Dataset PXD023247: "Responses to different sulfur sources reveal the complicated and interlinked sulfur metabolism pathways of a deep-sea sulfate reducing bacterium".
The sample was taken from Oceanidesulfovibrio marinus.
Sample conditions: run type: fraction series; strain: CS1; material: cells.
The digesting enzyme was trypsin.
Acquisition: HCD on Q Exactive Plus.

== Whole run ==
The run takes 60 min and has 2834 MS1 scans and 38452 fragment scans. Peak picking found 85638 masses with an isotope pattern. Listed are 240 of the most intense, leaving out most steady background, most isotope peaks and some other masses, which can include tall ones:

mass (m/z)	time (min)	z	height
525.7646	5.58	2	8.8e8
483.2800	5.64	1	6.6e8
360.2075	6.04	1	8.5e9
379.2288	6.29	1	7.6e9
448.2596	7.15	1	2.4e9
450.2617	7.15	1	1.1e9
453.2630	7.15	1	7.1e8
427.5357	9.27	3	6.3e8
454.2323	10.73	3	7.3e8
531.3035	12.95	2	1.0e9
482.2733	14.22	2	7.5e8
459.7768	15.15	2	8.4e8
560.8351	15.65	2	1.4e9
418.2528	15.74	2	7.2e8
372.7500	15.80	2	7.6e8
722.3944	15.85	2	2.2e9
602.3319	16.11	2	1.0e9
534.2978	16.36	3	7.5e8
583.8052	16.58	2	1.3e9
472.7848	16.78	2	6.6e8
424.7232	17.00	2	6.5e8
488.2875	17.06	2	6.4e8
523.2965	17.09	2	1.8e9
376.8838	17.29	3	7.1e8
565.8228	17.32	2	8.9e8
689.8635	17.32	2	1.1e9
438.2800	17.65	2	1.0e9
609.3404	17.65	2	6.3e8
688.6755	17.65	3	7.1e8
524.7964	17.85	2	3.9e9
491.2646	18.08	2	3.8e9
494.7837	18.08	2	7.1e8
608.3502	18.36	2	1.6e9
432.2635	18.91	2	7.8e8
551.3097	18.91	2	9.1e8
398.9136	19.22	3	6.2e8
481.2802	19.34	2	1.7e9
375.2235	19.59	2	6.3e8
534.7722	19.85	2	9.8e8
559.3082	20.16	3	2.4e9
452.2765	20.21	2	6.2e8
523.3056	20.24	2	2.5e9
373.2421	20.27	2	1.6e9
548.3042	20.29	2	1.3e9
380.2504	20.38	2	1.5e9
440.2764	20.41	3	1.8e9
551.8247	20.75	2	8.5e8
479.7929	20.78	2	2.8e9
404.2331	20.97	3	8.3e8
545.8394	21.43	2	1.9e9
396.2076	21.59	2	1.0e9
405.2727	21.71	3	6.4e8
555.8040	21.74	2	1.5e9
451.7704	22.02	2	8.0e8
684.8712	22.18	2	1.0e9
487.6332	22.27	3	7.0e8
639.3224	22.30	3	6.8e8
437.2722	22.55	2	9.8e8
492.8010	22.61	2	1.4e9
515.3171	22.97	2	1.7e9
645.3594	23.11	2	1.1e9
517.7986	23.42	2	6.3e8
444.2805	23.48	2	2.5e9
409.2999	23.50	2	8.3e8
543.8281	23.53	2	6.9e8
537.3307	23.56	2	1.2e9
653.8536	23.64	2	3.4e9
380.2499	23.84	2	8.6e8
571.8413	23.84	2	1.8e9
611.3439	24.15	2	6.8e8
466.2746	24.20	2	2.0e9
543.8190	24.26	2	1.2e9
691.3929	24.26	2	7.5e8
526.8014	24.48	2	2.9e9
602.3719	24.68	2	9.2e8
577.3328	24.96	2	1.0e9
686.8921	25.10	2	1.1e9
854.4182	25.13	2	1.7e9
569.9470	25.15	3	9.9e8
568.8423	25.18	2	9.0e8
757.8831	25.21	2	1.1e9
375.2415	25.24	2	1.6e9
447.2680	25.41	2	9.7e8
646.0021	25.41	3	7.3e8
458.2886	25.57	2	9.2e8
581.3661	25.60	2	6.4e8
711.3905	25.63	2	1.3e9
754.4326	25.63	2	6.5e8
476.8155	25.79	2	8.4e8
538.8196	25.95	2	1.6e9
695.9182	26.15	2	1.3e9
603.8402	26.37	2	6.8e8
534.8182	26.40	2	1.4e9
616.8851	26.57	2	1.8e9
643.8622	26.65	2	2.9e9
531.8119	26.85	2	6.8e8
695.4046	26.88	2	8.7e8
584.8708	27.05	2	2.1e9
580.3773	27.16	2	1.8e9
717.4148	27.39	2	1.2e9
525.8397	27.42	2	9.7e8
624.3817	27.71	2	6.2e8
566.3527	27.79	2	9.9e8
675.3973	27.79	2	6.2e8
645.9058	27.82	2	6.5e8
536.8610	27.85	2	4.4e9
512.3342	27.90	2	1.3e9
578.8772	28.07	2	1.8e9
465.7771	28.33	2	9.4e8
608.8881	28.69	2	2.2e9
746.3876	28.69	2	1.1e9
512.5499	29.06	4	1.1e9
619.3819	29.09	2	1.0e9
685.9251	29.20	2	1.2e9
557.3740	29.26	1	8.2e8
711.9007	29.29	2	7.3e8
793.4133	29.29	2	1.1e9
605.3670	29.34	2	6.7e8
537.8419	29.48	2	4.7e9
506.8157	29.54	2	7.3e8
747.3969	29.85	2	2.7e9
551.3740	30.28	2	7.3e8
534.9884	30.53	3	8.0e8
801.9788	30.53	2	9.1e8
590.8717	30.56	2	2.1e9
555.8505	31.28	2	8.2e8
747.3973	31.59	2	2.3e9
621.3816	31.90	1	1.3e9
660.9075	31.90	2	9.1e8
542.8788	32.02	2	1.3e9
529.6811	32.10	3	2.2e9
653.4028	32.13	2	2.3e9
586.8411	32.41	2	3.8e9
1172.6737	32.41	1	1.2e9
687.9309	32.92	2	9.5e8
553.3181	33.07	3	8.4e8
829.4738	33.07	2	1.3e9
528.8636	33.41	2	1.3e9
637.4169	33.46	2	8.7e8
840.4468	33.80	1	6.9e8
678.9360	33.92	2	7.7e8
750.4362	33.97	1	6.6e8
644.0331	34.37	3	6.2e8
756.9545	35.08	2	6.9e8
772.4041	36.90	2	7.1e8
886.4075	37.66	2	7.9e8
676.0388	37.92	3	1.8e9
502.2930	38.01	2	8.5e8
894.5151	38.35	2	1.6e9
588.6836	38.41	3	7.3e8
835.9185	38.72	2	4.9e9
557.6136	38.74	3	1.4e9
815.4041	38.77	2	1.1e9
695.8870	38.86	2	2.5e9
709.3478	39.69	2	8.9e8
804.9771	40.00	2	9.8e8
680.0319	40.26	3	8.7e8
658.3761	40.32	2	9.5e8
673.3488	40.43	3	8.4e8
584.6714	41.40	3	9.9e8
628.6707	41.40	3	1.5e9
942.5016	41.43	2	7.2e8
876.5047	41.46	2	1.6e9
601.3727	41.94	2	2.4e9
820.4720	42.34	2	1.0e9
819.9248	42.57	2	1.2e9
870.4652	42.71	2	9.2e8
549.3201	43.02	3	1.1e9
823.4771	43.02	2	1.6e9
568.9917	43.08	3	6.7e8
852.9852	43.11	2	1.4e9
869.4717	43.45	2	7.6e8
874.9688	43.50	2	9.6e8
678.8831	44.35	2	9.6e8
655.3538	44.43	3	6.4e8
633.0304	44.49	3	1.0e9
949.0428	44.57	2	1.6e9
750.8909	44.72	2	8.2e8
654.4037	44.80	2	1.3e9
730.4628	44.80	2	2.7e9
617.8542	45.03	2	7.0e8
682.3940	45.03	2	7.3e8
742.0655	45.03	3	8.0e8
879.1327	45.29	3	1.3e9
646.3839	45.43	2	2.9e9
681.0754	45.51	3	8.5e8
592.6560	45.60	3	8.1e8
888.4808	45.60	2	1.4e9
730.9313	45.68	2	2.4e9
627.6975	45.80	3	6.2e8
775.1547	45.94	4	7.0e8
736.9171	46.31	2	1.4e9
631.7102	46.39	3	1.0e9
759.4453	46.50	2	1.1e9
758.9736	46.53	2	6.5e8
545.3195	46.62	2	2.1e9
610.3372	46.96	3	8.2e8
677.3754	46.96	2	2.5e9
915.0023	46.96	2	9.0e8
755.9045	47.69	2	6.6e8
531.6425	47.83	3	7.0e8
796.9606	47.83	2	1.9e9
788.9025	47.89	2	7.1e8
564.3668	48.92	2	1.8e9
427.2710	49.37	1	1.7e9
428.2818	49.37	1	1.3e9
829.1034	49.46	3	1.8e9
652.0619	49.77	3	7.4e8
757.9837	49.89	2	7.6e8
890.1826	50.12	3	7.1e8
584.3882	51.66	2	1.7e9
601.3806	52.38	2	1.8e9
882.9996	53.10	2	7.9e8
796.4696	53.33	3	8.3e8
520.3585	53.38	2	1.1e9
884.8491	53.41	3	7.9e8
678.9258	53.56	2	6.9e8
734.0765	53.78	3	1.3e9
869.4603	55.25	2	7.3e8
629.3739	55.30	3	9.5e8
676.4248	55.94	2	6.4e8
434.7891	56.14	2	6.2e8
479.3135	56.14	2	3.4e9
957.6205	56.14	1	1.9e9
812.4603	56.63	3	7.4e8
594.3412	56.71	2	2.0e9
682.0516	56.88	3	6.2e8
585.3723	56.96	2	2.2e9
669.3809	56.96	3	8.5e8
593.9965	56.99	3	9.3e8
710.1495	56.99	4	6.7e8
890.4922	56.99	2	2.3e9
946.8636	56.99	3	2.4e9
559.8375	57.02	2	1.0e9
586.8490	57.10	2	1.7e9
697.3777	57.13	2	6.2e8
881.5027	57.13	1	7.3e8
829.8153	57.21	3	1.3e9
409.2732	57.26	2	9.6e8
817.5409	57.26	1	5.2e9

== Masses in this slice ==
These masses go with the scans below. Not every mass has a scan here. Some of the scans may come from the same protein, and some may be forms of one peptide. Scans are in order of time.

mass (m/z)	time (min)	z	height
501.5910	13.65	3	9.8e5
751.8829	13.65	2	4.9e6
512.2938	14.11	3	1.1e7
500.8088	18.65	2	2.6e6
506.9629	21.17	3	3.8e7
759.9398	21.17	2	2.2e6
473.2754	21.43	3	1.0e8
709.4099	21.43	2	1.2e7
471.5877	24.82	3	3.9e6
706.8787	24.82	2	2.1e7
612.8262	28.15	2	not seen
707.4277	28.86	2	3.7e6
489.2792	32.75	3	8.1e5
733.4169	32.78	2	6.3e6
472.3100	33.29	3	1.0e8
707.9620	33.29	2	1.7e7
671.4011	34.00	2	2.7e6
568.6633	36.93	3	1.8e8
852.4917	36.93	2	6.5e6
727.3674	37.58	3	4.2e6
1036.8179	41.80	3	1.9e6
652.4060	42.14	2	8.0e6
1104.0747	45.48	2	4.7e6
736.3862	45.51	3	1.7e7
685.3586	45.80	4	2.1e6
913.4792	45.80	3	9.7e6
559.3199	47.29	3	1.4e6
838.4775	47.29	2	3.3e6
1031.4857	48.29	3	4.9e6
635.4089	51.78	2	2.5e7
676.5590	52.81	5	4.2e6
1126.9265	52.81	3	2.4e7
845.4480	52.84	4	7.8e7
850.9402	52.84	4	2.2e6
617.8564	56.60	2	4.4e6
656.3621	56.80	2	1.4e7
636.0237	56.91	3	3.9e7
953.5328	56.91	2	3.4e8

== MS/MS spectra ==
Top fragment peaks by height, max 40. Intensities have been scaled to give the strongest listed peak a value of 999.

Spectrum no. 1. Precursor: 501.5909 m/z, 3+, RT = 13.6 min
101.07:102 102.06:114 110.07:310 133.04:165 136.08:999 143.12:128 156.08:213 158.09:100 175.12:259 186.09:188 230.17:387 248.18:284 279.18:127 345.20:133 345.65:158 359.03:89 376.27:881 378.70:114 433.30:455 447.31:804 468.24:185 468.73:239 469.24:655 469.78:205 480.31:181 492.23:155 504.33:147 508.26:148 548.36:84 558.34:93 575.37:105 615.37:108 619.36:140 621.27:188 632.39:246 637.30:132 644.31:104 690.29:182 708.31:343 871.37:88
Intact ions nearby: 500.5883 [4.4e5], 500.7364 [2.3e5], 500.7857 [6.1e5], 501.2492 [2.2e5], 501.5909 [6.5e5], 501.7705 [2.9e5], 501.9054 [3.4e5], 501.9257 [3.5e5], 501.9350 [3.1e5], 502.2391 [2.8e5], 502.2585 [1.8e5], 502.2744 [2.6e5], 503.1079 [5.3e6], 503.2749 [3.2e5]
Fragment annotation:
376.27 y1
447.31 y2
575.37 y3
632.39 y4
345.20 b1
492.23 b2
621.27 b3
708.31 b4
871.37 b5
558.34 y3-NH3
615.37 y4-NH3
644.31 b4-CH4SO
690.29 b4-H2O
158.09 GQ-CO internal
186.09 GQ internal
101.07 immonium Q
102.06 immonium E
136.08 immonium Y
230.17 intact tag
Top candidate: (tmt)-DM(ox)ESYGQAK(tmt) (99%)
Source protein: UDP-N-acetylmuramoyl-L-alanyl-D-glutamate--2,6-diaminopimelate ligase (murE, A0ABX6NE43)

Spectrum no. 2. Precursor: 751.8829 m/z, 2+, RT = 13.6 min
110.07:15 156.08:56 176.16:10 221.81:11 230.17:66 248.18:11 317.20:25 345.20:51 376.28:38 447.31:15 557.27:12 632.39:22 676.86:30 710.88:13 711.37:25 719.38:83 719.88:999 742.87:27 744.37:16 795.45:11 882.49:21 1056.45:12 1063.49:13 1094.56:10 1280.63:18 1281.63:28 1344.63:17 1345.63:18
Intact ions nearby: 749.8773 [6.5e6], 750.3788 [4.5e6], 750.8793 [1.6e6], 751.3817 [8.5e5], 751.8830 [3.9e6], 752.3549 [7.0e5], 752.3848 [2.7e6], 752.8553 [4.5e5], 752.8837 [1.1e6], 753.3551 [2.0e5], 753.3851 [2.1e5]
Same neutral mass as scan 1, in a different charge state and at about the same time. The peaks in common include that scan's b1, y1, y2 and y4.
Fragment annotation:
376.28 y1
447.31 y2
632.39 y4
795.45 y5
882.49 y6
345.20 b1
1056.45 b7
1094.56 y8-CH4SO
557.27 b3-CH4SO
1063.49 b8-CH4SO
317.20 a1
719.88 prec-CH4SO(2+)
742.87 prec-H2O(2+)
230.17 intact tag
Top candidate: (tmt)-DM(ox)ESYGQAK(tmt) (90%)
Source protein: UDP-N-acetylmuramoyl-L-alanyl-D-glutamate--2,6-diaminopimelate ligase (murE, A0ABX6NE43)

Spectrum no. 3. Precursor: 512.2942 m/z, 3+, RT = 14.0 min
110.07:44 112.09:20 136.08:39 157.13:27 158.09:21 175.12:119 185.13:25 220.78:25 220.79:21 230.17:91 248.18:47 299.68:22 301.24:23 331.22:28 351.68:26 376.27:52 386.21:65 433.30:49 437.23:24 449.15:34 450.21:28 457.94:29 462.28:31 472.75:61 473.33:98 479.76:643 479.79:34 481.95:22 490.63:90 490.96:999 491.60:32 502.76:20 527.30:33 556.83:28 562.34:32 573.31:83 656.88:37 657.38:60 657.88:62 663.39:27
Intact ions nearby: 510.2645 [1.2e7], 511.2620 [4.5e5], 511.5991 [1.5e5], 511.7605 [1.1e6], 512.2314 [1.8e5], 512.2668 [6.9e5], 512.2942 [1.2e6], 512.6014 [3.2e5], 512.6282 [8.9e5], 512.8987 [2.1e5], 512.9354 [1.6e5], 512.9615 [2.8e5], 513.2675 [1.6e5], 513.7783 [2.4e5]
Fragment annotation:
376.27 y1
433.30 y2
562.34 y3
663.39 y4
331.22 a1
490.96 prec-CH4SO(3+)
112.09 immonium R-NH3
230.17 intact tag
Top candidate: (tmt)-EM(ox)RPLTEGK(tmt) (90%)
Source protein: UDP-N-acetylmuramoyl-L-alanyl-D-glutamate--2,6-diaminopimelate ligase (murE, A0ABX6NE43)

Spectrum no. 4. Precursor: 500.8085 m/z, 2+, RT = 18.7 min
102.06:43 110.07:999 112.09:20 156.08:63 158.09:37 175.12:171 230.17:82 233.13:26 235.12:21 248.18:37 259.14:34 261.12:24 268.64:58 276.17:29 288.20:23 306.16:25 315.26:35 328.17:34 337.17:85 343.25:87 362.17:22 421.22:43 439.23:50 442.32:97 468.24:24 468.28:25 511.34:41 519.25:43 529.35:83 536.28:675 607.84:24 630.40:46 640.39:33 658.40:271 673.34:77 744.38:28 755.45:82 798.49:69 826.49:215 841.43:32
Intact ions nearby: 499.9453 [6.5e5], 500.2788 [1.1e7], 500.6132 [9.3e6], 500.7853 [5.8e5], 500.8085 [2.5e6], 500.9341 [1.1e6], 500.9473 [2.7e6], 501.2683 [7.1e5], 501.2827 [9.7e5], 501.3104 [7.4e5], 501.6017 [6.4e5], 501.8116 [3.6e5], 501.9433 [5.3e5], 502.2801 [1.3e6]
Fragment annotation:
175.12 y1
755.45 b5
826.49 b6
158.09 y1-NH3
640.39 y6-NH3
112.09 immonium R-NH3
230.17 intact tag
Top candidate: (tmt)-NIQGIAR (40%) / (tmt)-QGNILAR (10%) / (tmt)-ISDLPAR (5%)
Source protein: PAS domain S-box protein (DQK91_16350, A0A6P1ZER2), if the peptide is right
Further peaks fit a co-eluting peptide: (tmt)-IVSEPAHPYTR (3+), giving y2 276.17, y3 439.23, b2 442.32, b3 529.35, y4 536.28, b4 658.40, y5 673.34, y6 744.38, y7 841.43

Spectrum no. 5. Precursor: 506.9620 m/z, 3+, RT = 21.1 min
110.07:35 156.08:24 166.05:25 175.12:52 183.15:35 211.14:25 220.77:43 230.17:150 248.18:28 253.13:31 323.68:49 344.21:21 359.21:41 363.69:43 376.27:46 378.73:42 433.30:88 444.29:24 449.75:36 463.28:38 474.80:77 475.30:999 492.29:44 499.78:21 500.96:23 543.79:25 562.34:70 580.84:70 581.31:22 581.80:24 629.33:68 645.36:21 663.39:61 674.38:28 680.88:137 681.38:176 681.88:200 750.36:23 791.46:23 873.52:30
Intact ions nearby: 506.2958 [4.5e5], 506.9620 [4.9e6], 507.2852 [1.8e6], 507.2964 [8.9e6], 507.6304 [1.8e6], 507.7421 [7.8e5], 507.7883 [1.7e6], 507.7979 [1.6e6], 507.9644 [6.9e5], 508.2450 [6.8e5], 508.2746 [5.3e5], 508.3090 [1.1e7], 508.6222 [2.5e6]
Compared with scan 3, this peptide measures about 16.00 Da lighter. The peaks in common include that scan's y1, y2, y3 and y4.
Fragment annotation:
376.27 y1
433.30 y2
562.34 y3
663.39 y4
873.52 y6
580.84 y8(2+)
359.21 b1
323.68 b3(2+)
543.79 b7(2+)
629.33 b3-NH3
363.69 b4-NH3(2+)
500.96 prec-H2O(3+)
230.17 intact tag
Top candidate: (tmt)-EMRPLTEGK(tmt) (99%)
Source protein: UDP-N-acetylmuramoyl-L-alanyl-D-glutamate--2,6-diaminopimelate ligase (murE, A0ABX6NE43)

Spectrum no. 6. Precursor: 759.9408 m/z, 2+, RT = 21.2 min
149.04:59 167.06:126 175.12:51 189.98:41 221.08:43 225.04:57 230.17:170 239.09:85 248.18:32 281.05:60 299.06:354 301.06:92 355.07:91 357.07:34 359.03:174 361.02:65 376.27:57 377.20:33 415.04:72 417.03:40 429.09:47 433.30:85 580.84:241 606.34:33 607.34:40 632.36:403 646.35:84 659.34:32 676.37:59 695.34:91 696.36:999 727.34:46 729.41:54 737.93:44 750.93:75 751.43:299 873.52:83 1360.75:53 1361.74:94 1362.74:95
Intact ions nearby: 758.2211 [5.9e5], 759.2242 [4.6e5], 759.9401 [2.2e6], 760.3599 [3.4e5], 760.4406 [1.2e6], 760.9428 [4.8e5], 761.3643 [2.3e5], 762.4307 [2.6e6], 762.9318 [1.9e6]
The same neutral mass as scan 5, at another charge and at about the same time. Shared peaks include scan 5's y1, y2, y6 and y8(2+).
Fragment annotation:
376.27 y1
433.30 y2
873.52 y6
580.84 y8(2+)
646.35 b3
750.93 prec-H2O(2+)
751.43 prec-NH3(2+)
230.17 intact tag
Top candidate: (tmt)-EMRPLTEGK(tmt) (98%)
Source protein: UDP-N-acetylmuramoyl-L-alanyl-D-glutamate--2,6-diaminopimelate ligase (murE, A0ABX6NE43)

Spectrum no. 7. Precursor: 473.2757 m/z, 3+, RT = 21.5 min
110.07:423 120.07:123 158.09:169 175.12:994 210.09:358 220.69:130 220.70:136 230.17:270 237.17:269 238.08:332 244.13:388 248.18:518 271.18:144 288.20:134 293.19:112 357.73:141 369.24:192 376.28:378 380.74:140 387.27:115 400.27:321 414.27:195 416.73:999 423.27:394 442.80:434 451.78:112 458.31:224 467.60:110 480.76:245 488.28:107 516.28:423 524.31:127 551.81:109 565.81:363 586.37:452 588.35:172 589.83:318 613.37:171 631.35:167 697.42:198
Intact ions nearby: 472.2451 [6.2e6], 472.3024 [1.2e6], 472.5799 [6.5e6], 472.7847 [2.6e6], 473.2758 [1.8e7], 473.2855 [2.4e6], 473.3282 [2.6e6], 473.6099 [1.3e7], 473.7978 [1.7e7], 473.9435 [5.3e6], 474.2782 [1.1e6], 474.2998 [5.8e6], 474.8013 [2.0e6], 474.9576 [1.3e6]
Fragment annotation:
175.12 y1
288.20 y2
387.27 y3
458.31 y4
586.37 y5
416.73 b5(2+)
480.76 b6(2+)
516.28 b7(2+)
565.81 b8(2+)
158.09 y1-NH3
271.18 y2-NH3
613.37 b3-NH3
467.60 prec-NH3(3+)
230.17 intact tag
Top candidate: (tmt)-RPFSDQAVIR (99%)
Source protein: UDP-N-acetylmuramoyl-L-alanyl-D-glutamate--2,6-diaminopimelate ligase (murE, A0ABX6NE43)

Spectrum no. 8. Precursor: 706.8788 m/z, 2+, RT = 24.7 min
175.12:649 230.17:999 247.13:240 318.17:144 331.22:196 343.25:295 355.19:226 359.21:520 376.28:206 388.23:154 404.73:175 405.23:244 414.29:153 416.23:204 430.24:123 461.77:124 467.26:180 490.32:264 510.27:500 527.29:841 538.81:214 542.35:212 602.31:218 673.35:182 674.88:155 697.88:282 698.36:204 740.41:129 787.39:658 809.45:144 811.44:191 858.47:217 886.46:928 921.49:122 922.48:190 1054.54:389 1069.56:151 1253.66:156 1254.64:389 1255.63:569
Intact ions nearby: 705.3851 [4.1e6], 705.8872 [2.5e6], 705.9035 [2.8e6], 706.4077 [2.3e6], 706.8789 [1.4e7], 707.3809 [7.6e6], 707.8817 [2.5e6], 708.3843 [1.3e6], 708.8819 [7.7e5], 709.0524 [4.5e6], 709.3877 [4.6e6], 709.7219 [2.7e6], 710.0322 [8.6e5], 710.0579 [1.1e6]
Fragment annotation:
175.12 y1
430.24 y4
527.29 y5
740.41 y7
811.44 y8
1054.54 y10
359.21 b1
416.23 b2
602.31 b3
673.35 b4
787.39 b5
886.46 b6
510.27 y5-NH3
331.22 a1
858.47 a6
698.36 prec-NH3(2+)
230.17 intact tag
Top candidate: (tmt)-EGWANVPPGTR (99%)
Source protein: Sugar ABC transporter substrate-binding protein (E8L03_11650, A0ABX6NKW4)

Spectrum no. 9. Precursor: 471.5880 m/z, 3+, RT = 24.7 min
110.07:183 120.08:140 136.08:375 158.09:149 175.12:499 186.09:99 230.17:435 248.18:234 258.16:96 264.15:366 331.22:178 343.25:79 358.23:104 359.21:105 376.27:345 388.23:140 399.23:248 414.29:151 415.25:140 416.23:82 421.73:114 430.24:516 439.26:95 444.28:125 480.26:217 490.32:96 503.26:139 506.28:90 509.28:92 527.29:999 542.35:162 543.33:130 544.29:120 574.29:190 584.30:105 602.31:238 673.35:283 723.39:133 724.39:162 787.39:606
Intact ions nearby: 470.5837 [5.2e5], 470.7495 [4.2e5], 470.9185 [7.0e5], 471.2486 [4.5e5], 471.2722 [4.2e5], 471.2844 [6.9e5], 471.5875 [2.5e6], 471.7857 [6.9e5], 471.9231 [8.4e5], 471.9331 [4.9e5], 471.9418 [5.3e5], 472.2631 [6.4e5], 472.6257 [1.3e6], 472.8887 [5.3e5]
The same neutral mass as scan 8, in a different charge state and at about the same time. Shared peaks include that scan's b1, b2, b3, b4, b5, y1, y4 and y5.
Fragment annotation:
175.12 y1
430.24 y4
527.29 y5
264.15 y5(2+)
359.21 b1
416.23 b2
602.31 b3
673.35 b4
787.39 b5
158.09 y1-NH3
258.16 y2-H2O
509.28 y5-H2O
584.30 b3-H2O
331.22 a1
186.09 AN internal
230.17 intact tag
Top candidate: (tmt)-EGWANVPPGTR (99%)
Source protein: Sugar ABC transporter substrate-binding protein (E8L03_11650, A0ABX6NKW4)

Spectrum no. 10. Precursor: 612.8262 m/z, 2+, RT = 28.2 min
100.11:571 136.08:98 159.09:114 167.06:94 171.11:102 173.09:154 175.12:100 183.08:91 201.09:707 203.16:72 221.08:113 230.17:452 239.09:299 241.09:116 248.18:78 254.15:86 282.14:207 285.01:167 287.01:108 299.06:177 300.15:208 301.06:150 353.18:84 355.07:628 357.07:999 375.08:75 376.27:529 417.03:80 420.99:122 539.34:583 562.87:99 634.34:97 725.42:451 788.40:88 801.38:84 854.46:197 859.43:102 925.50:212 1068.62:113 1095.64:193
Fragment annotation:
376.27 y1
539.34 y2
725.42 y3
854.46 y4
925.50 y5
201.09 b2
300.15 b3
183.08 b2-H2O
282.14 b3-H2O
353.18 b4-H2O
173.09 a2
171.11 AV internal
136.08 immonium Y
159.09 immonium W
230.17 intact tag
Top candidate: EAVAEWYK(tmt) (99%)
Source protein: Aminotransferase (DQK91_06245, A0A6P1ZI72)

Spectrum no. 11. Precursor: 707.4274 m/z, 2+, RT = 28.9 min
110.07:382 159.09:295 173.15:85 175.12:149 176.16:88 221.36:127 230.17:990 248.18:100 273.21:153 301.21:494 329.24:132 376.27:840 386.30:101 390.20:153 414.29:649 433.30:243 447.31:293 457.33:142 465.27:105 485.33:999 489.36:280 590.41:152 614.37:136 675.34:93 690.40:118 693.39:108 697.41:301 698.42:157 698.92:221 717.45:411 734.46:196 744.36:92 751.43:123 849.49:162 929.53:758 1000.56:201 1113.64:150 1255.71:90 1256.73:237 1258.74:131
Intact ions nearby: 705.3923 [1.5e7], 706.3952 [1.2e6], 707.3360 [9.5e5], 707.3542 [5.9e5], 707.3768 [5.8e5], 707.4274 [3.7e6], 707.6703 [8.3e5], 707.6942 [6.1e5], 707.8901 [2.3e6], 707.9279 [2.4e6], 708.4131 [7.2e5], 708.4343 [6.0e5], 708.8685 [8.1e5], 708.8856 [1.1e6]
Fragment annotation:
376.27 y1
433.30 y2
717.45 y5
929.53 y7
465.27 y7(2+)
1000.56 y8
1113.64 y9
301.21 b1
414.29 b2
485.33 b3
697.41 b5
273.21 a1
386.30 a2
457.33 a3
698.42 prec-H2O(2+)
698.92 prec-NH3(2+)
230.17 intact tag
Top candidate: (tmt)-ALAPDNGLGK(tmt) (99%)
Source protein: Sugar ABC transporter substrate-binding protein (E8L03_11650, A0ABX6NKW4)

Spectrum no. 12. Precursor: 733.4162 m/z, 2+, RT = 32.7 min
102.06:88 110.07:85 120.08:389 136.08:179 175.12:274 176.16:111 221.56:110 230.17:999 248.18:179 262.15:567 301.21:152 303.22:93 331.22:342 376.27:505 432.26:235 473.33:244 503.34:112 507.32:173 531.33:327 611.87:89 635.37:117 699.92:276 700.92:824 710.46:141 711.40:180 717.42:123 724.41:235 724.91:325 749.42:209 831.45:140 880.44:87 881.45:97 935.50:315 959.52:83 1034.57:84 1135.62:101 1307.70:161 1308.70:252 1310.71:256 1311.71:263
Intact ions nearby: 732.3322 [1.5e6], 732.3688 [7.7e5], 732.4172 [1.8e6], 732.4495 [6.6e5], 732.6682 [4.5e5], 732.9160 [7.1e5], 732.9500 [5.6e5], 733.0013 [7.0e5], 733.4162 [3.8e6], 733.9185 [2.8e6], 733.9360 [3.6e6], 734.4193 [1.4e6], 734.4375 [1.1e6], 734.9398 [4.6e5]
Fragment annotation:
376.27 y1
507.32 y2
635.37 y3
749.42 y4
935.50 y5
1034.57 y6
1135.62 y7
331.22 b1
432.26 b2
531.33 b3
717.42 b4
831.45 b5
959.52 b6
303.22 a1
503.34 a3
724.41 prec-H2O(2+)
724.91 prec-NH3(2+)
230.17 intact tag
Top candidate: (tmt)-TTVWNQMK(tmt) (99%)
Source protein: PAS domain S-box protein (DQK91_16350, A0A6P1ZER2)

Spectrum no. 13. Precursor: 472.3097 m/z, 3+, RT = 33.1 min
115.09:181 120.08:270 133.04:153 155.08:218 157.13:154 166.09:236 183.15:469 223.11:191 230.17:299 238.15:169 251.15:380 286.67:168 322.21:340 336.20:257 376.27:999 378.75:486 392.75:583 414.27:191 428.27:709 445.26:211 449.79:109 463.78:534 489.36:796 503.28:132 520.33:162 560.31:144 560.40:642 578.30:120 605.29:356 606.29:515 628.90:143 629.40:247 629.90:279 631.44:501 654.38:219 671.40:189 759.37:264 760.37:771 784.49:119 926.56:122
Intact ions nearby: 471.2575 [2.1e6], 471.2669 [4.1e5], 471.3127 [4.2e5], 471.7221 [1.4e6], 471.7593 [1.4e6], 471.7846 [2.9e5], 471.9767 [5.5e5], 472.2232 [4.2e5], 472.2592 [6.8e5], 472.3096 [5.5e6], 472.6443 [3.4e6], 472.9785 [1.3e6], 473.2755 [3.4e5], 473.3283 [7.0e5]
Fragment annotation:
376.27 y1
489.36 y2
560.40 y3
631.44 y4
251.15 b2(2+)
286.67 b3(2+)
671.40 b4
336.20 b4(2+)
784.49 b5
392.75 b5(2+)
428.27 b6(2+)
926.56 b7
463.78 b7(2+)
520.33 b8(2+)
654.38 b4-NH3
230.17 intact tag
Top candidate: (tmt)-RDAVLAALK(tmt) (99%)
Source protein: Aminotransferase (DQK91_06245, A0A6P1ZI72)

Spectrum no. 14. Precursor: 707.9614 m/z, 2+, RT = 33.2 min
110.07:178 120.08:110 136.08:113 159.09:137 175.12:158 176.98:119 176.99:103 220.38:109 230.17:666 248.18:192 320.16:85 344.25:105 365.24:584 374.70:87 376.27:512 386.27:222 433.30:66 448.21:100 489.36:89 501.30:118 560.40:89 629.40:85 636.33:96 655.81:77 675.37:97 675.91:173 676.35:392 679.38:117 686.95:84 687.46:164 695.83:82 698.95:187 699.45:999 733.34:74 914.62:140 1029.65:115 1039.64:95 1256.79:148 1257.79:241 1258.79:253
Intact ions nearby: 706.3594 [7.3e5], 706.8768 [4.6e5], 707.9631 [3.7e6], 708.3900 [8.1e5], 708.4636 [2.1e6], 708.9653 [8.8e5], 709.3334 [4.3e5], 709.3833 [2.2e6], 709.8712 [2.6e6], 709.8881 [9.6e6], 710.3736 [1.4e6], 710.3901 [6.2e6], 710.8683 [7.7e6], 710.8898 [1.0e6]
The same neutral mass as scan 13, at another charge and at about the same time. The peaks in common include that scan's y1, y2 and y3.
Fragment annotation:
376.27 y1
489.36 y2
560.40 y3
914.62 y7
1029.65 y8
386.27 b1
501.30 b2
1039.64 b8
698.95 prec-H2O(2+)
699.45 prec-NH3(2+)
230.17 intact tag
Top candidate: (tmt)-RDAVLAALK(tmt) (99%)
Source protein: Aminotransferase (DQK91_06245, A0A6P1ZI72)

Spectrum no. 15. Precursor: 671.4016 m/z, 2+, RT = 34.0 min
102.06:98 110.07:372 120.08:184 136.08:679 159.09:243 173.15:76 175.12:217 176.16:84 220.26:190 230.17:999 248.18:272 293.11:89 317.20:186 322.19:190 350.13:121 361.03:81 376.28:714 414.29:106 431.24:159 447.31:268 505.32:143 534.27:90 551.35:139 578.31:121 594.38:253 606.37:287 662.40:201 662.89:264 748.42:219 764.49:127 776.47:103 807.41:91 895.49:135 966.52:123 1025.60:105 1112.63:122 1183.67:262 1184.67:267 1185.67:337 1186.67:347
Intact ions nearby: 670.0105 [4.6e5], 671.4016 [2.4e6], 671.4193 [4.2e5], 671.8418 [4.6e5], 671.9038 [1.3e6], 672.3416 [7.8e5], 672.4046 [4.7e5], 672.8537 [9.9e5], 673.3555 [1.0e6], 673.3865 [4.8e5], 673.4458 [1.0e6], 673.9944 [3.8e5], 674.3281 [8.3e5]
Fragment annotation:
376.28 y1
447.31 y2
594.38 y3
748.42 b4
895.49 b5
966.52 b6
102.06 a1
662.40 prec-H2O(2+)
662.89 prec-NH3(2+)
120.08 immonium F
230.17 intact tag
Top candidate: (ac)-SNFK(tmt)FAK(tmt) (35%)
Source protein: Aminotransferase (DQK91_06245, A0A6P1ZI72), if the peptide is right

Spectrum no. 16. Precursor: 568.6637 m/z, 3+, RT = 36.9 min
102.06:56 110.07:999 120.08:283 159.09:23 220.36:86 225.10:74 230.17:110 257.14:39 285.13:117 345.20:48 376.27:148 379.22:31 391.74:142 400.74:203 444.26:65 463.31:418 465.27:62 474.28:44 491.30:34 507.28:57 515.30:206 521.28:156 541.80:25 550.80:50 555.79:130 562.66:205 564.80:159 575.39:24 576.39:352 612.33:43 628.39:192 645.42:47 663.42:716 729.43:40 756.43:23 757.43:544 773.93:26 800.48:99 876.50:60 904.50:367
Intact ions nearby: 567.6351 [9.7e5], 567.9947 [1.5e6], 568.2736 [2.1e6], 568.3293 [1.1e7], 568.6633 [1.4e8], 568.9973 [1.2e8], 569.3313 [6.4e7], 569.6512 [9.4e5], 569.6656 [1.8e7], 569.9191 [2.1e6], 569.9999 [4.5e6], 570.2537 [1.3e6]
Fragment annotation:
376.27 y1
463.31 y2
576.39 y3
663.42 y4
800.48 y5
400.74 y5(2+)
474.28 y6(2+)
345.20 b1
444.26 b2
515.30 b3
628.39 b4
757.43 b5
904.50 b6
521.28 b7(2+)
564.80 b8(2+)
645.42 y4-H2O
391.74 y5-H2O(2+)
465.27 y6-H2O(2+)
555.79 b8-H2O(2+)
612.33 b9-H2O(2+)
729.43 a5
876.50 a6
562.66 prec-H2O(3+)
225.10 HS internal
257.14 FH-CO internal
285.13 FH internal
102.06 immonium E
110.07 immonium H
120.08 immonium F
230.17 intact tag
Top candidate: (tmt)-DVAIEFHSLSK(tmt) (99%)
Source protein: Aminotransferase (DQK91_06245, A0A6P1ZI72)

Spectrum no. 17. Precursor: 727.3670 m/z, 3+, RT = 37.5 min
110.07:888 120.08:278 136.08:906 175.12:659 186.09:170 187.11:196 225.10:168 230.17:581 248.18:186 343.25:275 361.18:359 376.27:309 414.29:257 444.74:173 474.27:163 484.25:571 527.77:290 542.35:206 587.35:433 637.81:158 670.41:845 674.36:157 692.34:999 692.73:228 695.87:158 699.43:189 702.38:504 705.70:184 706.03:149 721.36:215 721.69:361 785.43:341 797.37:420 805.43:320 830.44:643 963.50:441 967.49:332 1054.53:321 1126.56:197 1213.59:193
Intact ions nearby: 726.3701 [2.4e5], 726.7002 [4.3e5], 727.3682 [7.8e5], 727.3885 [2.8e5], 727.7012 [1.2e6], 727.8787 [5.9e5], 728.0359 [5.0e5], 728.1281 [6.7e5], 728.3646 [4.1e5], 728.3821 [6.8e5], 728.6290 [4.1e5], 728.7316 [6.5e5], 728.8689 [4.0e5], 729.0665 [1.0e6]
Fragment annotation:
175.12 y1
361.18 y3
474.27 y4
587.35 y5
702.38 y6
830.44 y7
967.49 y8
484.25 y8(2+)
1054.53 y9
527.77 y9(2+)
637.81 y11(2+)
692.34 b4
805.43 b5
963.50 b7
1126.56 b8
1213.59 b9
797.37 b12(2+)
721.36 prec-H2O(3+)
721.69 prec-NH3(3+)
225.10 SH internal
110.07 immonium H
120.08 immonium F
136.08 immonium Y
230.17 intact tag
Top candidate: (tmt)-AFEDITGYSHQDLIGER (99%)
Source protein: PAS domain S-box protein (DQK91_16350, A0A6P1ZER2)

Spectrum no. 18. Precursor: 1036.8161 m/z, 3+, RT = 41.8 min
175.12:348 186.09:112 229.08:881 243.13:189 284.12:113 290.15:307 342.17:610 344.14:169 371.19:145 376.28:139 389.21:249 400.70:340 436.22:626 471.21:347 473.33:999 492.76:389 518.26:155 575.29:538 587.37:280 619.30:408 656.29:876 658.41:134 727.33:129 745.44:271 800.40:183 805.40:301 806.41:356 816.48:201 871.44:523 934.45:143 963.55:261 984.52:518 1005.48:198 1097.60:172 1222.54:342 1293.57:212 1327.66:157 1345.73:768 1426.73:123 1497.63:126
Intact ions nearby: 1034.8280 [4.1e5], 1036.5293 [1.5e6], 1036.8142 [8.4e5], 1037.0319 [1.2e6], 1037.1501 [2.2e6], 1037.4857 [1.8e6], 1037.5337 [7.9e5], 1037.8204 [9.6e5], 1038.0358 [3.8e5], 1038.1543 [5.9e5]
Fragment annotation:
175.12 y1
290.15 y2
389.21 y3
518.26 y4
619.30 y5
805.40 y7
934.45 y8
1005.48 y9
1222.54 y11
1293.57 y12
1497.63 y14
575.29 b3
800.40 b5
871.44 b6
984.52 b7
1097.60 b8
1327.66 b10
1426.73 b11
344.14 LDD internal
Top candidate: (tmt)-TEDPQAILDDVNAGM(ox)AGC(cam)AESVTEVDR (99%)
Source protein: UDP-N-acetylmuramoyl-L-alanyl-D-glutamate--2,6-diaminopimelate ligase (murE, A0ABX6NE43)

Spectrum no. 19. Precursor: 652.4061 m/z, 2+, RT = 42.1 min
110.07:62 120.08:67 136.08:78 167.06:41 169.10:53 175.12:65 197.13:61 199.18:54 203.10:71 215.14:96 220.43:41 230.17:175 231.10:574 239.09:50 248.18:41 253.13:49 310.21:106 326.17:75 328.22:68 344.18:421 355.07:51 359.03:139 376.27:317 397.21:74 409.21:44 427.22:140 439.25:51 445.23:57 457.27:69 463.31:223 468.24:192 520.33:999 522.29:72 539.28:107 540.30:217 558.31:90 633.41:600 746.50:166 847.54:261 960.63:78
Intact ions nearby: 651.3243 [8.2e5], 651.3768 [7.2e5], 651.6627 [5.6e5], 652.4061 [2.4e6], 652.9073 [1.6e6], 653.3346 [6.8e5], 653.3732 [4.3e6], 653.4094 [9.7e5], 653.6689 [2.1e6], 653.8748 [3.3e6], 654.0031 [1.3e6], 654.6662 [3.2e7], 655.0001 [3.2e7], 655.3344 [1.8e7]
Fragment annotation:
376.27 y1
463.31 y2
520.33 y3
633.41 y4
746.50 y5
847.54 y6
960.63 y7
231.10 b2
344.18 b3
457.27 b4
558.31 b5
326.17 b3-H2O
439.25 b4-H2O
540.30 b5-H2O
203.10 a2
197.13 IT-H2O internal
215.14 IT internal
310.21 IIT-H2O internal
328.22 IIT internal
230.17 intact tag
Top candidate: TEIITLIGSK(tmt) (99%)
Source protein: Aminotransferase (DQK91_06245, A0A6P1ZI72)

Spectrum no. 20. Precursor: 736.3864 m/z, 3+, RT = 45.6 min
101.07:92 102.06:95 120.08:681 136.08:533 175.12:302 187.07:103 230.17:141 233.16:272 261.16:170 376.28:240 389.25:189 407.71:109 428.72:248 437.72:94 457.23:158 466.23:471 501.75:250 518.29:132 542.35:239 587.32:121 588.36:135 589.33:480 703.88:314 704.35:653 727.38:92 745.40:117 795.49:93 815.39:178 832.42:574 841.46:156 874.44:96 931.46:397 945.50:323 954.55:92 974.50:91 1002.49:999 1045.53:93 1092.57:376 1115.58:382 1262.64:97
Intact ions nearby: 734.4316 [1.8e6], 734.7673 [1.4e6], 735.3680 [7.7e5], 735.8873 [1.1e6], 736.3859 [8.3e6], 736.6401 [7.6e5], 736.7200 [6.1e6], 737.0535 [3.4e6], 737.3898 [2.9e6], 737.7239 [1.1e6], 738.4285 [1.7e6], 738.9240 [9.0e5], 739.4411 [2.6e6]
Fragment annotation:
175.12 y1
389.25 y3
518.29 y4
589.33 y5
587.32 b3
745.40 b5
874.44 b6
931.46 b7
1002.49 b8
1115.58 b9
1262.64 b10
407.71 y7-NH3(2+)
727.38 b5-H2O
974.50 a8
187.07 EG internal
233.16 IF-CO internal
261.16 IF internal
101.07 immonium Q
102.06 immonium E
120.08 immonium F
230.17 intact tag
Top candidate: (tmt)-LEDGTEGAIFLQNAETIR selected as M+1 (90%)
Source protein: 3-dehydroquinate synthase II family protein (E8L03_13390, A0ABX6NH31)

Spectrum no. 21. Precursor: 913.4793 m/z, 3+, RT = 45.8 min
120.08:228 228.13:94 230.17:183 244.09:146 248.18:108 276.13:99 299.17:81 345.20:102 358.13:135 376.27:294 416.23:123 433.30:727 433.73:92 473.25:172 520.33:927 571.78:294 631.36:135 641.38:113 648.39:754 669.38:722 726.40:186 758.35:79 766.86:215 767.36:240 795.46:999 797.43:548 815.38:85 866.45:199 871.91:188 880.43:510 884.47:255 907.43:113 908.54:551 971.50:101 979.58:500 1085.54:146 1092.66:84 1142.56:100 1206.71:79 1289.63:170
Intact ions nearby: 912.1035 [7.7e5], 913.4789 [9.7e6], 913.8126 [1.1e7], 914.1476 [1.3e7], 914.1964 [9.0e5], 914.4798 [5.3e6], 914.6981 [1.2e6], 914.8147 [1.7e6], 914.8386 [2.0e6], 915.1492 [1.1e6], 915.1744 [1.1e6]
Fragment annotation:
376.27 y1
433.30 y2
520.33 y3
648.39 y4
795.46 y5
908.54 y6
979.58 y7
1092.66 y8
1206.71 y9
345.20 b1
416.23 b2
473.25 b3
669.38 b5
726.40 b6
797.43 b7
884.47 b8
971.50 b9
1085.54 b10
1142.56 b11
1289.63 b12
631.36 y4-NH3
641.38 a5
228.13 NL internal
244.09 NE internal
276.13 FQ internal
299.17 NLA internal
358.13 NEN internal
120.08 immonium F
230.17 intact tag
Top candidate: (tmt)-DAGPVGASSNGFNENLALFQSGK(tmt) (99%)
Source protein: Sugar ABC transporter substrate-binding protein (E8L03_11650, A0ABX6NKW4)

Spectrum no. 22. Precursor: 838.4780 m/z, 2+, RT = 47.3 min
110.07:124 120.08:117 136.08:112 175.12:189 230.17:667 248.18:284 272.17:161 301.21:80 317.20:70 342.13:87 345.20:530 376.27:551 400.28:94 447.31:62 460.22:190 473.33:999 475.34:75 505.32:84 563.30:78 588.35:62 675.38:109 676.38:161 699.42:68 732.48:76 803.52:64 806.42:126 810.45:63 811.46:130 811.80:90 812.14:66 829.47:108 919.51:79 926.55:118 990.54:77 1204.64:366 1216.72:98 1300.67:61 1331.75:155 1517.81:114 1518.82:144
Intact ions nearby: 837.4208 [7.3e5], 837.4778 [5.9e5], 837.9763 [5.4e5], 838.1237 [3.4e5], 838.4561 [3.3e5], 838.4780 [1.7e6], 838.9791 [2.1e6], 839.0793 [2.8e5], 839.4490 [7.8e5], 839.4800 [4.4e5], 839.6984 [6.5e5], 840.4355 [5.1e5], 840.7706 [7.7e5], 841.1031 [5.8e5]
Fragment annotation:
376.27 y1
475.34 y2
732.48 y5
803.52 y6
1216.72 y10
1331.75 y11
345.20 b1
460.22 b2
1300.67 b11
317.20 a1
829.47 prec-H2O(2+)
230.17 intact tag
Top candidate: (tmt)-N(deam)DGWGLAGSLVK(tmt) (99%)
Source protein: UDP-N-acetylmuramoyl-L-alanyl-D-glutamate--2,6-diaminopimelate ligase (murE, A0ABX6NE43)

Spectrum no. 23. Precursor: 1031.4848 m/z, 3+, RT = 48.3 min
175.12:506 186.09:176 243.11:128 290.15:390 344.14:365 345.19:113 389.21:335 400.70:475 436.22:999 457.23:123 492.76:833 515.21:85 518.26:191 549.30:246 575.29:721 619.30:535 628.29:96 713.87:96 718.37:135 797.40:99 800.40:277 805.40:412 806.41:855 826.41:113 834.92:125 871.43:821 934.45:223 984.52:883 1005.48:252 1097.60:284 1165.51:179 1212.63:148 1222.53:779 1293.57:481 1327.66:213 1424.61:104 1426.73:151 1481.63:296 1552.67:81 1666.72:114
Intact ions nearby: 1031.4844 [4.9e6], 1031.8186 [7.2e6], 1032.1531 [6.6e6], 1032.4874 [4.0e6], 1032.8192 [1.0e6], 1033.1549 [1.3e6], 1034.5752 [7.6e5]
Relative to scan 18, this peptide measures about 15.99 Da lighter. Shared peaks include that scan's y3, y4, y5, y7, y8, y9, y11 and y12. Moved by the same mass: that scan's y14 to 1481.63.
Fragment annotation:
175.12 y1
290.15 y2
389.21 y3
518.26 y4
619.30 y5
718.37 y6
805.40 y7
934.45 y8
1005.48 y9
1165.51 y10
1222.53 y11
1293.57 y12
1424.61 y13
1481.63 y14
1552.67 y15
1666.72 y16
575.29 b3
800.40 b5
871.43 b6
984.52 b7
1097.60 b8
1212.63 b9
1327.66 b10
1426.73 b11
186.09 NA internal
243.11 NAG internal
344.14 LDD internal
457.23 ILDD internal
Top candidate: (tmt)-TEDPQAILDDVNAGMAGC(cam)AESVTEVDR (99%)
Source protein: UDP-N-acetylmuramoyl-L-alanyl-D-glutamate--2,6-diaminopimelate ligase (murE, A0ABX6NE43)

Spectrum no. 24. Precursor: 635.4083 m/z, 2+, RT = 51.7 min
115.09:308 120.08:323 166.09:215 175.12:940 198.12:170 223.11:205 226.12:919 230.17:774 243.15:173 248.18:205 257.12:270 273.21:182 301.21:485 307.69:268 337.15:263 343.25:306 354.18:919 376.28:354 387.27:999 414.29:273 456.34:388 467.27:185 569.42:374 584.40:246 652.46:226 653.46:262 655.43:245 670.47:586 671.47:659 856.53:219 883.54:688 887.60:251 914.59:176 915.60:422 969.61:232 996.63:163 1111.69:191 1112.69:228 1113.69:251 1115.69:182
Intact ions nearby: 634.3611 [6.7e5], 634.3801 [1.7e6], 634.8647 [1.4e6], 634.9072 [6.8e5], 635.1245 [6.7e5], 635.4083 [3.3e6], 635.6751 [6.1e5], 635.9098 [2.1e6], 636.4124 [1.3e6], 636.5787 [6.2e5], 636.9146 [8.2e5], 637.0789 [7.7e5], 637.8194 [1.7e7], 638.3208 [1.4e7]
Fragment annotation:
175.12 y1
387.27 y3
856.53 y8
969.61 y9
301.21 b1
414.29 b2
584.40 b4
655.43 b5
883.54 b7
996.63 b8
273.21 a1
230.17 intact tag
Top candidate: (tmt)-AIGIALDLVR (99%)
Source protein: UDP-N-acetylmuramoyl-L-alanyl-D-glutamate--2,6-diaminopimelate ligase (murE, A0ABX6NE43)

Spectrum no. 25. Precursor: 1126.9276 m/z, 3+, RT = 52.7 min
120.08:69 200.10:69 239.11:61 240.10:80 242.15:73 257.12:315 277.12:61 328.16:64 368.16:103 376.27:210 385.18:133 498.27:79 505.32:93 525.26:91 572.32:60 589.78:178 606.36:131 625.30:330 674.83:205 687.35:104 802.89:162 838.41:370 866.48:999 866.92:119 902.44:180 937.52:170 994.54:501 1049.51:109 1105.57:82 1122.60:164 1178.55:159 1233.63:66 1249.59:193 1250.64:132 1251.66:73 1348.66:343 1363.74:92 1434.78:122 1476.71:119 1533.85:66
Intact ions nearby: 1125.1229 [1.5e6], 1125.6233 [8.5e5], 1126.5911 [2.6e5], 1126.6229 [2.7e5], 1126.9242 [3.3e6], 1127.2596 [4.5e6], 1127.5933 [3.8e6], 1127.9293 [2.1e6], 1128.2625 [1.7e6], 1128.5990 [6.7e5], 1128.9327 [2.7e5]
Fragment annotation:
376.27 y1
505.32 y2
606.36 y3
866.48 y5
937.52 y6
994.54 y7
1122.60 y8
1363.74 y10
1434.78 y11
1533.85 y12
572.32 b3
687.35 b4
902.44 b7
1049.51 b8
1178.55 b9
1249.59 b10
1348.66 b11
1476.71 b12
1105.57 y8-NH3
1233.63 y9-NH3
200.10 QA internal
242.15 LQ internal
257.12 QQ internal
277.12 FE internal
328.16 QQA internal
385.18 QQAG internal
120.08 immonium F
Top candidate: (tmt)-ENVDSGAFEAVQQAGIVALQQGAPYTEK(tmt) (99%)
Source protein: Aminotransferase (DQK91_06245, A0A6P1ZI72)

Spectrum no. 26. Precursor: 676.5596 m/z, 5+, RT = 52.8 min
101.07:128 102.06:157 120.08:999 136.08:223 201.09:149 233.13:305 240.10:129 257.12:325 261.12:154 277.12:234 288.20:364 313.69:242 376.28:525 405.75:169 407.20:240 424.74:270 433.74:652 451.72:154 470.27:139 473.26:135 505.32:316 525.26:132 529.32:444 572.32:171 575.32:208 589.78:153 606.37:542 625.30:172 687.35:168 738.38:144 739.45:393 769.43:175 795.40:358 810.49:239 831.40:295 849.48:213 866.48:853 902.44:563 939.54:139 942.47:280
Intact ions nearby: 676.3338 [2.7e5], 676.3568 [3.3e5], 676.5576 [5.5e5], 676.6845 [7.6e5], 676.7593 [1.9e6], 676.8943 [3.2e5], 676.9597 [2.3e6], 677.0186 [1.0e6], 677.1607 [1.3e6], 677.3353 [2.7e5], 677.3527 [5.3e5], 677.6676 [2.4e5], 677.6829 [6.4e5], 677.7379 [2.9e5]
The same neutral mass as scan 25, in a different charge state and at about the same time. Shared peaks include that scan's b3, b4, b7, y1, y2, y3 and y5.
Fragment annotation:
376.28 y1
505.32 y2
606.37 y3
769.43 y4
866.48 y5
433.74 y5(2+)
473.26 b2
572.32 b3
687.35 b4
831.40 b6
902.44 b7
424.74 y5-H2O(2+)
201.09 EA internal
233.13 PY-CO internal
257.12 QQ internal
261.12 PY internal
277.12 FE internal
101.07 immonium Q
102.06 immonium E
120.08 immonium F
136.08 immonium Y
Top candidate: (tmt)-ENVDSGAFEAVQQAGIVALQQGAPYTEK(tmt) (90%)
Source protein: Aminotransferase (DQK91_06245, A0A6P1ZI72)

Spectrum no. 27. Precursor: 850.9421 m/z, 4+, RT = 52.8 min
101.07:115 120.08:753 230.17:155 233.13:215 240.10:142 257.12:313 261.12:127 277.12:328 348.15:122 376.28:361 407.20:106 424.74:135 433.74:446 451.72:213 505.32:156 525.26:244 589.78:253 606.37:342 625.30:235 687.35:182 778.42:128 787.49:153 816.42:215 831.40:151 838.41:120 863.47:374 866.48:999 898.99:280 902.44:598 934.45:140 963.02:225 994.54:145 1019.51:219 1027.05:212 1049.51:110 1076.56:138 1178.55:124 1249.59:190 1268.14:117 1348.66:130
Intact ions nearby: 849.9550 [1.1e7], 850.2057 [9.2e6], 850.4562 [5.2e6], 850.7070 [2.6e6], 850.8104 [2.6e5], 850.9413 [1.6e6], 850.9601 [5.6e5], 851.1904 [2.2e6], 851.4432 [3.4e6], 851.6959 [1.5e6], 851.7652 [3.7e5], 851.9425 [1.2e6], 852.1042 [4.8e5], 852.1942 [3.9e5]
Fragment annotation: nothing assigned
Top candidate: no peptide assigned

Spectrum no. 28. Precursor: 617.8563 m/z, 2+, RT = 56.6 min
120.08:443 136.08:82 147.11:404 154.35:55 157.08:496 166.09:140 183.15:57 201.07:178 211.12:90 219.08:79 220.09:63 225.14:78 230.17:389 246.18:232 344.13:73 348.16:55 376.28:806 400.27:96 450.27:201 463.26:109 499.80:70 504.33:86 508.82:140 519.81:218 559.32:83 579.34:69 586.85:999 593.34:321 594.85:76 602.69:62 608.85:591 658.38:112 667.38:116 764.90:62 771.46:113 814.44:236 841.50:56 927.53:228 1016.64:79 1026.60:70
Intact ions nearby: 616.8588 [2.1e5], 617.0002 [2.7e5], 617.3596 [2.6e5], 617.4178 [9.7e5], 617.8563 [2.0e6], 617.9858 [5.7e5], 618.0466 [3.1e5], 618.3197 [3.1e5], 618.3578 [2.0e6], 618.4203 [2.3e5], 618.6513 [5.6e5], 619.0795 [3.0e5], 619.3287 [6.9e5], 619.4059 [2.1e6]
Fragment annotation: nothing assigned
Top candidate: no confident match

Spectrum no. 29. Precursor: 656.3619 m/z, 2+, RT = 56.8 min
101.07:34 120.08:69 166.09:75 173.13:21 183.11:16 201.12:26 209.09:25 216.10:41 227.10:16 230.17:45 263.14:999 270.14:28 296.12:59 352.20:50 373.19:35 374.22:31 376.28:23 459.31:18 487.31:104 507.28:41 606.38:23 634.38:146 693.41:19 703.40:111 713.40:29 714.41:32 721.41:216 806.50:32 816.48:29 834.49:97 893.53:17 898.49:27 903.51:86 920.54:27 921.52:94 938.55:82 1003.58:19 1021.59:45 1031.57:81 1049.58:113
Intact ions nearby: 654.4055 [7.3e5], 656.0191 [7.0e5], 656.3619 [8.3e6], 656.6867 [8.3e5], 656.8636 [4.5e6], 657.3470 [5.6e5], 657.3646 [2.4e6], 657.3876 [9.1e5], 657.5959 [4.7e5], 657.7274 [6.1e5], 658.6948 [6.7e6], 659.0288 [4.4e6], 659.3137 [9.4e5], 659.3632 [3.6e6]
Fragment annotation: nothing assigned
Top candidate: no reliable match

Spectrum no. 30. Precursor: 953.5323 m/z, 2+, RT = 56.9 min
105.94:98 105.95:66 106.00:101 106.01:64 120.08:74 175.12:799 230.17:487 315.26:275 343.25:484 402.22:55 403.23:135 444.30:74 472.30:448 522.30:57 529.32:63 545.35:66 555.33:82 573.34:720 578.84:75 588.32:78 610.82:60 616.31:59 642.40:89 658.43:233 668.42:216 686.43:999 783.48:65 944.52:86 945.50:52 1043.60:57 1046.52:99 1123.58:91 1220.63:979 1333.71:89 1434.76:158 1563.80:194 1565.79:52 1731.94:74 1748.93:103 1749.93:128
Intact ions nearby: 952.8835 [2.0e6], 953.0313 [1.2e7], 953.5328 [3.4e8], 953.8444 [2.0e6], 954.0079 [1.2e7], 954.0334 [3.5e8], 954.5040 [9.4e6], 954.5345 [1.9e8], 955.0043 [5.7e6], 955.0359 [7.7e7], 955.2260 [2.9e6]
Fragment annotation:
175.12 y1
403.23 y3
1123.58 y9
1220.63 y10
610.82 y10(2+)
1333.71 y11
1434.76 y12
1563.80 y13
343.25 b1
472.30 b2
573.34 b3
686.43 b4
783.48 b5
1043.60 b7
1731.94 b13
555.33 b3-H2O
668.42 b4-H2O
315.26 a1
444.30 a2
545.35 a3
658.43 a4
944.52 prec-H2O(2+)
120.08 immonium F
230.17 intact tag
Top candidate: (tmt)-IETLPPYLFAEIDR (99%)
Source protein: Aminotransferase (DQK91_06245, A0A6P1ZI72)

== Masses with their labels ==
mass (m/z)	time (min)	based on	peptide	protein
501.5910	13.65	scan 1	(tmt)-DM(ox)ESYGQAK(tmt)	murE
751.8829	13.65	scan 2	(tmt)-DM(ox)ESYGQAK(tmt)	murE
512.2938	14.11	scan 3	(tmt)-EM(ox)RPLTEGK(tmt)	murE
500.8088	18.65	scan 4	(tmt)-NIQGIAR (only a guess)	PAS domain S-box protein (A0A6P1ZER2), if the peptide is right
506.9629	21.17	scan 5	(tmt)-EMRPLTEGK(tmt)	murE
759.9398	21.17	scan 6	(tmt)-EMRPLTEGK(tmt)	murE
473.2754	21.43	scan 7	(tmt)-RPFSDQAVIR	murE
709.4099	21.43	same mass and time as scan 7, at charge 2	(tmt)-RPFSDQAVIR	murE
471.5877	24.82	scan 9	(tmt)-EGWANVPPGTR	Sugar ABC transporter substrate-binding protein (A0ABX6NKW4)
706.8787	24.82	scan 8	(tmt)-EGWANVPPGTR	Sugar ABC transporter substrate-binding protein (A0ABX6NKW4)
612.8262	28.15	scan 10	EAVAEWYK(tmt)	Aminotransferase (A0A6P1ZI72)
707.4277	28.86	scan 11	(tmt)-ALAPDNGLGK(tmt)	Sugar ABC transporter substrate-binding protein (A0ABX6NKW4)
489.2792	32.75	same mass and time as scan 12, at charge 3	(tmt)-TTVWNQMK(tmt)	PAS domain S-box protein (A0A6P1ZER2)
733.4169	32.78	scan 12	(tmt)-TTVWNQMK(tmt)	PAS domain S-box protein (A0A6P1ZER2)
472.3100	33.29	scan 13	(tmt)-RDAVLAALK(tmt)	Aminotransferase (A0A6P1ZI72)
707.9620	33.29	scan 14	(tmt)-RDAVLAALK(tmt)	Aminotransferase (A0A6P1ZI72)
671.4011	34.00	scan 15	(ac)-SNFK(tmt)FAK(tmt) (only a guess)	Aminotransferase (A0A6P1ZI72), if the peptide is right
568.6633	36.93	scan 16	(tmt)-DVAIEFHSLSK(tmt)	Aminotransferase (A0A6P1ZI72)
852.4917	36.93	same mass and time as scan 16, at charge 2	(tmt)-DVAIEFHSLSK(tmt)	Aminotransferase (A0A6P1ZI72)
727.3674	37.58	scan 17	(tmt)-AFEDITGYSHQDLIGER	PAS domain S-box protein (A0A6P1ZER2)
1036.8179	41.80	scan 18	(tmt)-TEDPQAILDDVNAGM(ox)AGC(cam)AESVTEVDR	murE
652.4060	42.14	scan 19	TEIITLIGSK(tmt)	Aminotransferase (A0A6P1ZI72)
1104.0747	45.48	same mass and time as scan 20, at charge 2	(tmt)-LEDGTEGAIFLQNAETIR selected as M+1	3-dehydroquinate synthase II family protein (A0ABX6NH31)
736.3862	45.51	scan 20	(tmt)-LEDGTEGAIFLQNAETIR selected as M+1	3-dehydroquinate synthase II family protein (A0ABX6NH31)
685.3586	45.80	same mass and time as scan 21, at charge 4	(tmt)-DAGPVGASSNGFNENLALFQSGK(tmt)	Sugar ABC transporter substrate-binding protein (A0ABX6NKW4)
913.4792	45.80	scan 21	(tmt)-DAGPVGASSNGFNENLALFQSGK(tmt)	Sugar ABC transporter substrate-binding protein (A0ABX6NKW4)
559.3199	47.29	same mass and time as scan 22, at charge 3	(tmt)-N(deam)DGWGLAGSLVK(tmt)	murE
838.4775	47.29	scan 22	(tmt)-N(deam)DGWGLAGSLVK(tmt)	murE
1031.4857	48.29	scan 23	(tmt)-TEDPQAILDDVNAGMAGC(cam)AESVTEVDR	murE
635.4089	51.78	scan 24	(tmt)-AIGIALDLVR	murE
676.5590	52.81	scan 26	(tmt)-ENVDSGAFEAVQQAGIVALQQGAPYTEK(tmt)	Aminotransferase (A0A6P1ZI72)
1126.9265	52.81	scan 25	(tmt)-ENVDSGAFEAVQQAGIVALQQGAPYTEK(tmt)	Aminotransferase (A0A6P1ZI72)
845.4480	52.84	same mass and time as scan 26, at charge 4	(tmt)-ENVDSGAFEAVQQAGIVALQQGAPYTEK(tmt)	Aminotransferase (A0A6P1ZI72)
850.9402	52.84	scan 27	unassigned	-
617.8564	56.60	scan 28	unassigned	-
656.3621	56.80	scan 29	unassigned	-
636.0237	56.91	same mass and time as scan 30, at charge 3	(tmt)-IETLPPYLFAEIDR	Aminotransferase (A0A6P1ZI72)
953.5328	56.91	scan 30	(tmt)-IETLPPYLFAEIDR	Aminotransferase (A0A6P1ZI72)

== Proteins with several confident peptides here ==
- Scans 1, 2, 3, 5, 6, 7, 18, 22, 23 and 24: 6 peptides of UDP-N-acetylmuramoyl-L-alanyl-D-glutamate--2,6-diaminopimelate ligase (murE, A0ABX6NE43). These scans cover residues 210-218, 266-277, 372-380, 419-445, 448-457 and 480-489 of its 497 residues.
- Scans 8, 9, 11 and 21: 3 peptides of Sugar ABC transporter substrate-binding protein (E8L03_11650, A0ABX6NKW4). These scans cover residues 222-244, 273-282 and 324-334 of its 426 residues.
- Scans 10, 13, 14, 16, 19, 25, 26 and 30: 6 peptides of Aminotransferase (DQK91_06245, A0A6P1ZI72). These scans cover residues 10-23, 78-85, 97-106, 233-243, 270-297 and 306-314 of its 390 residues. Scan 15 may belong here too.
- Scans 12 and 17: 2 peptides of PAS domain S-box protein (DQK91_16350, A0A6P1ZER2). These scans cover residues 36-52 and 442-449 of its 456 residues. Scan 4 may belong here too.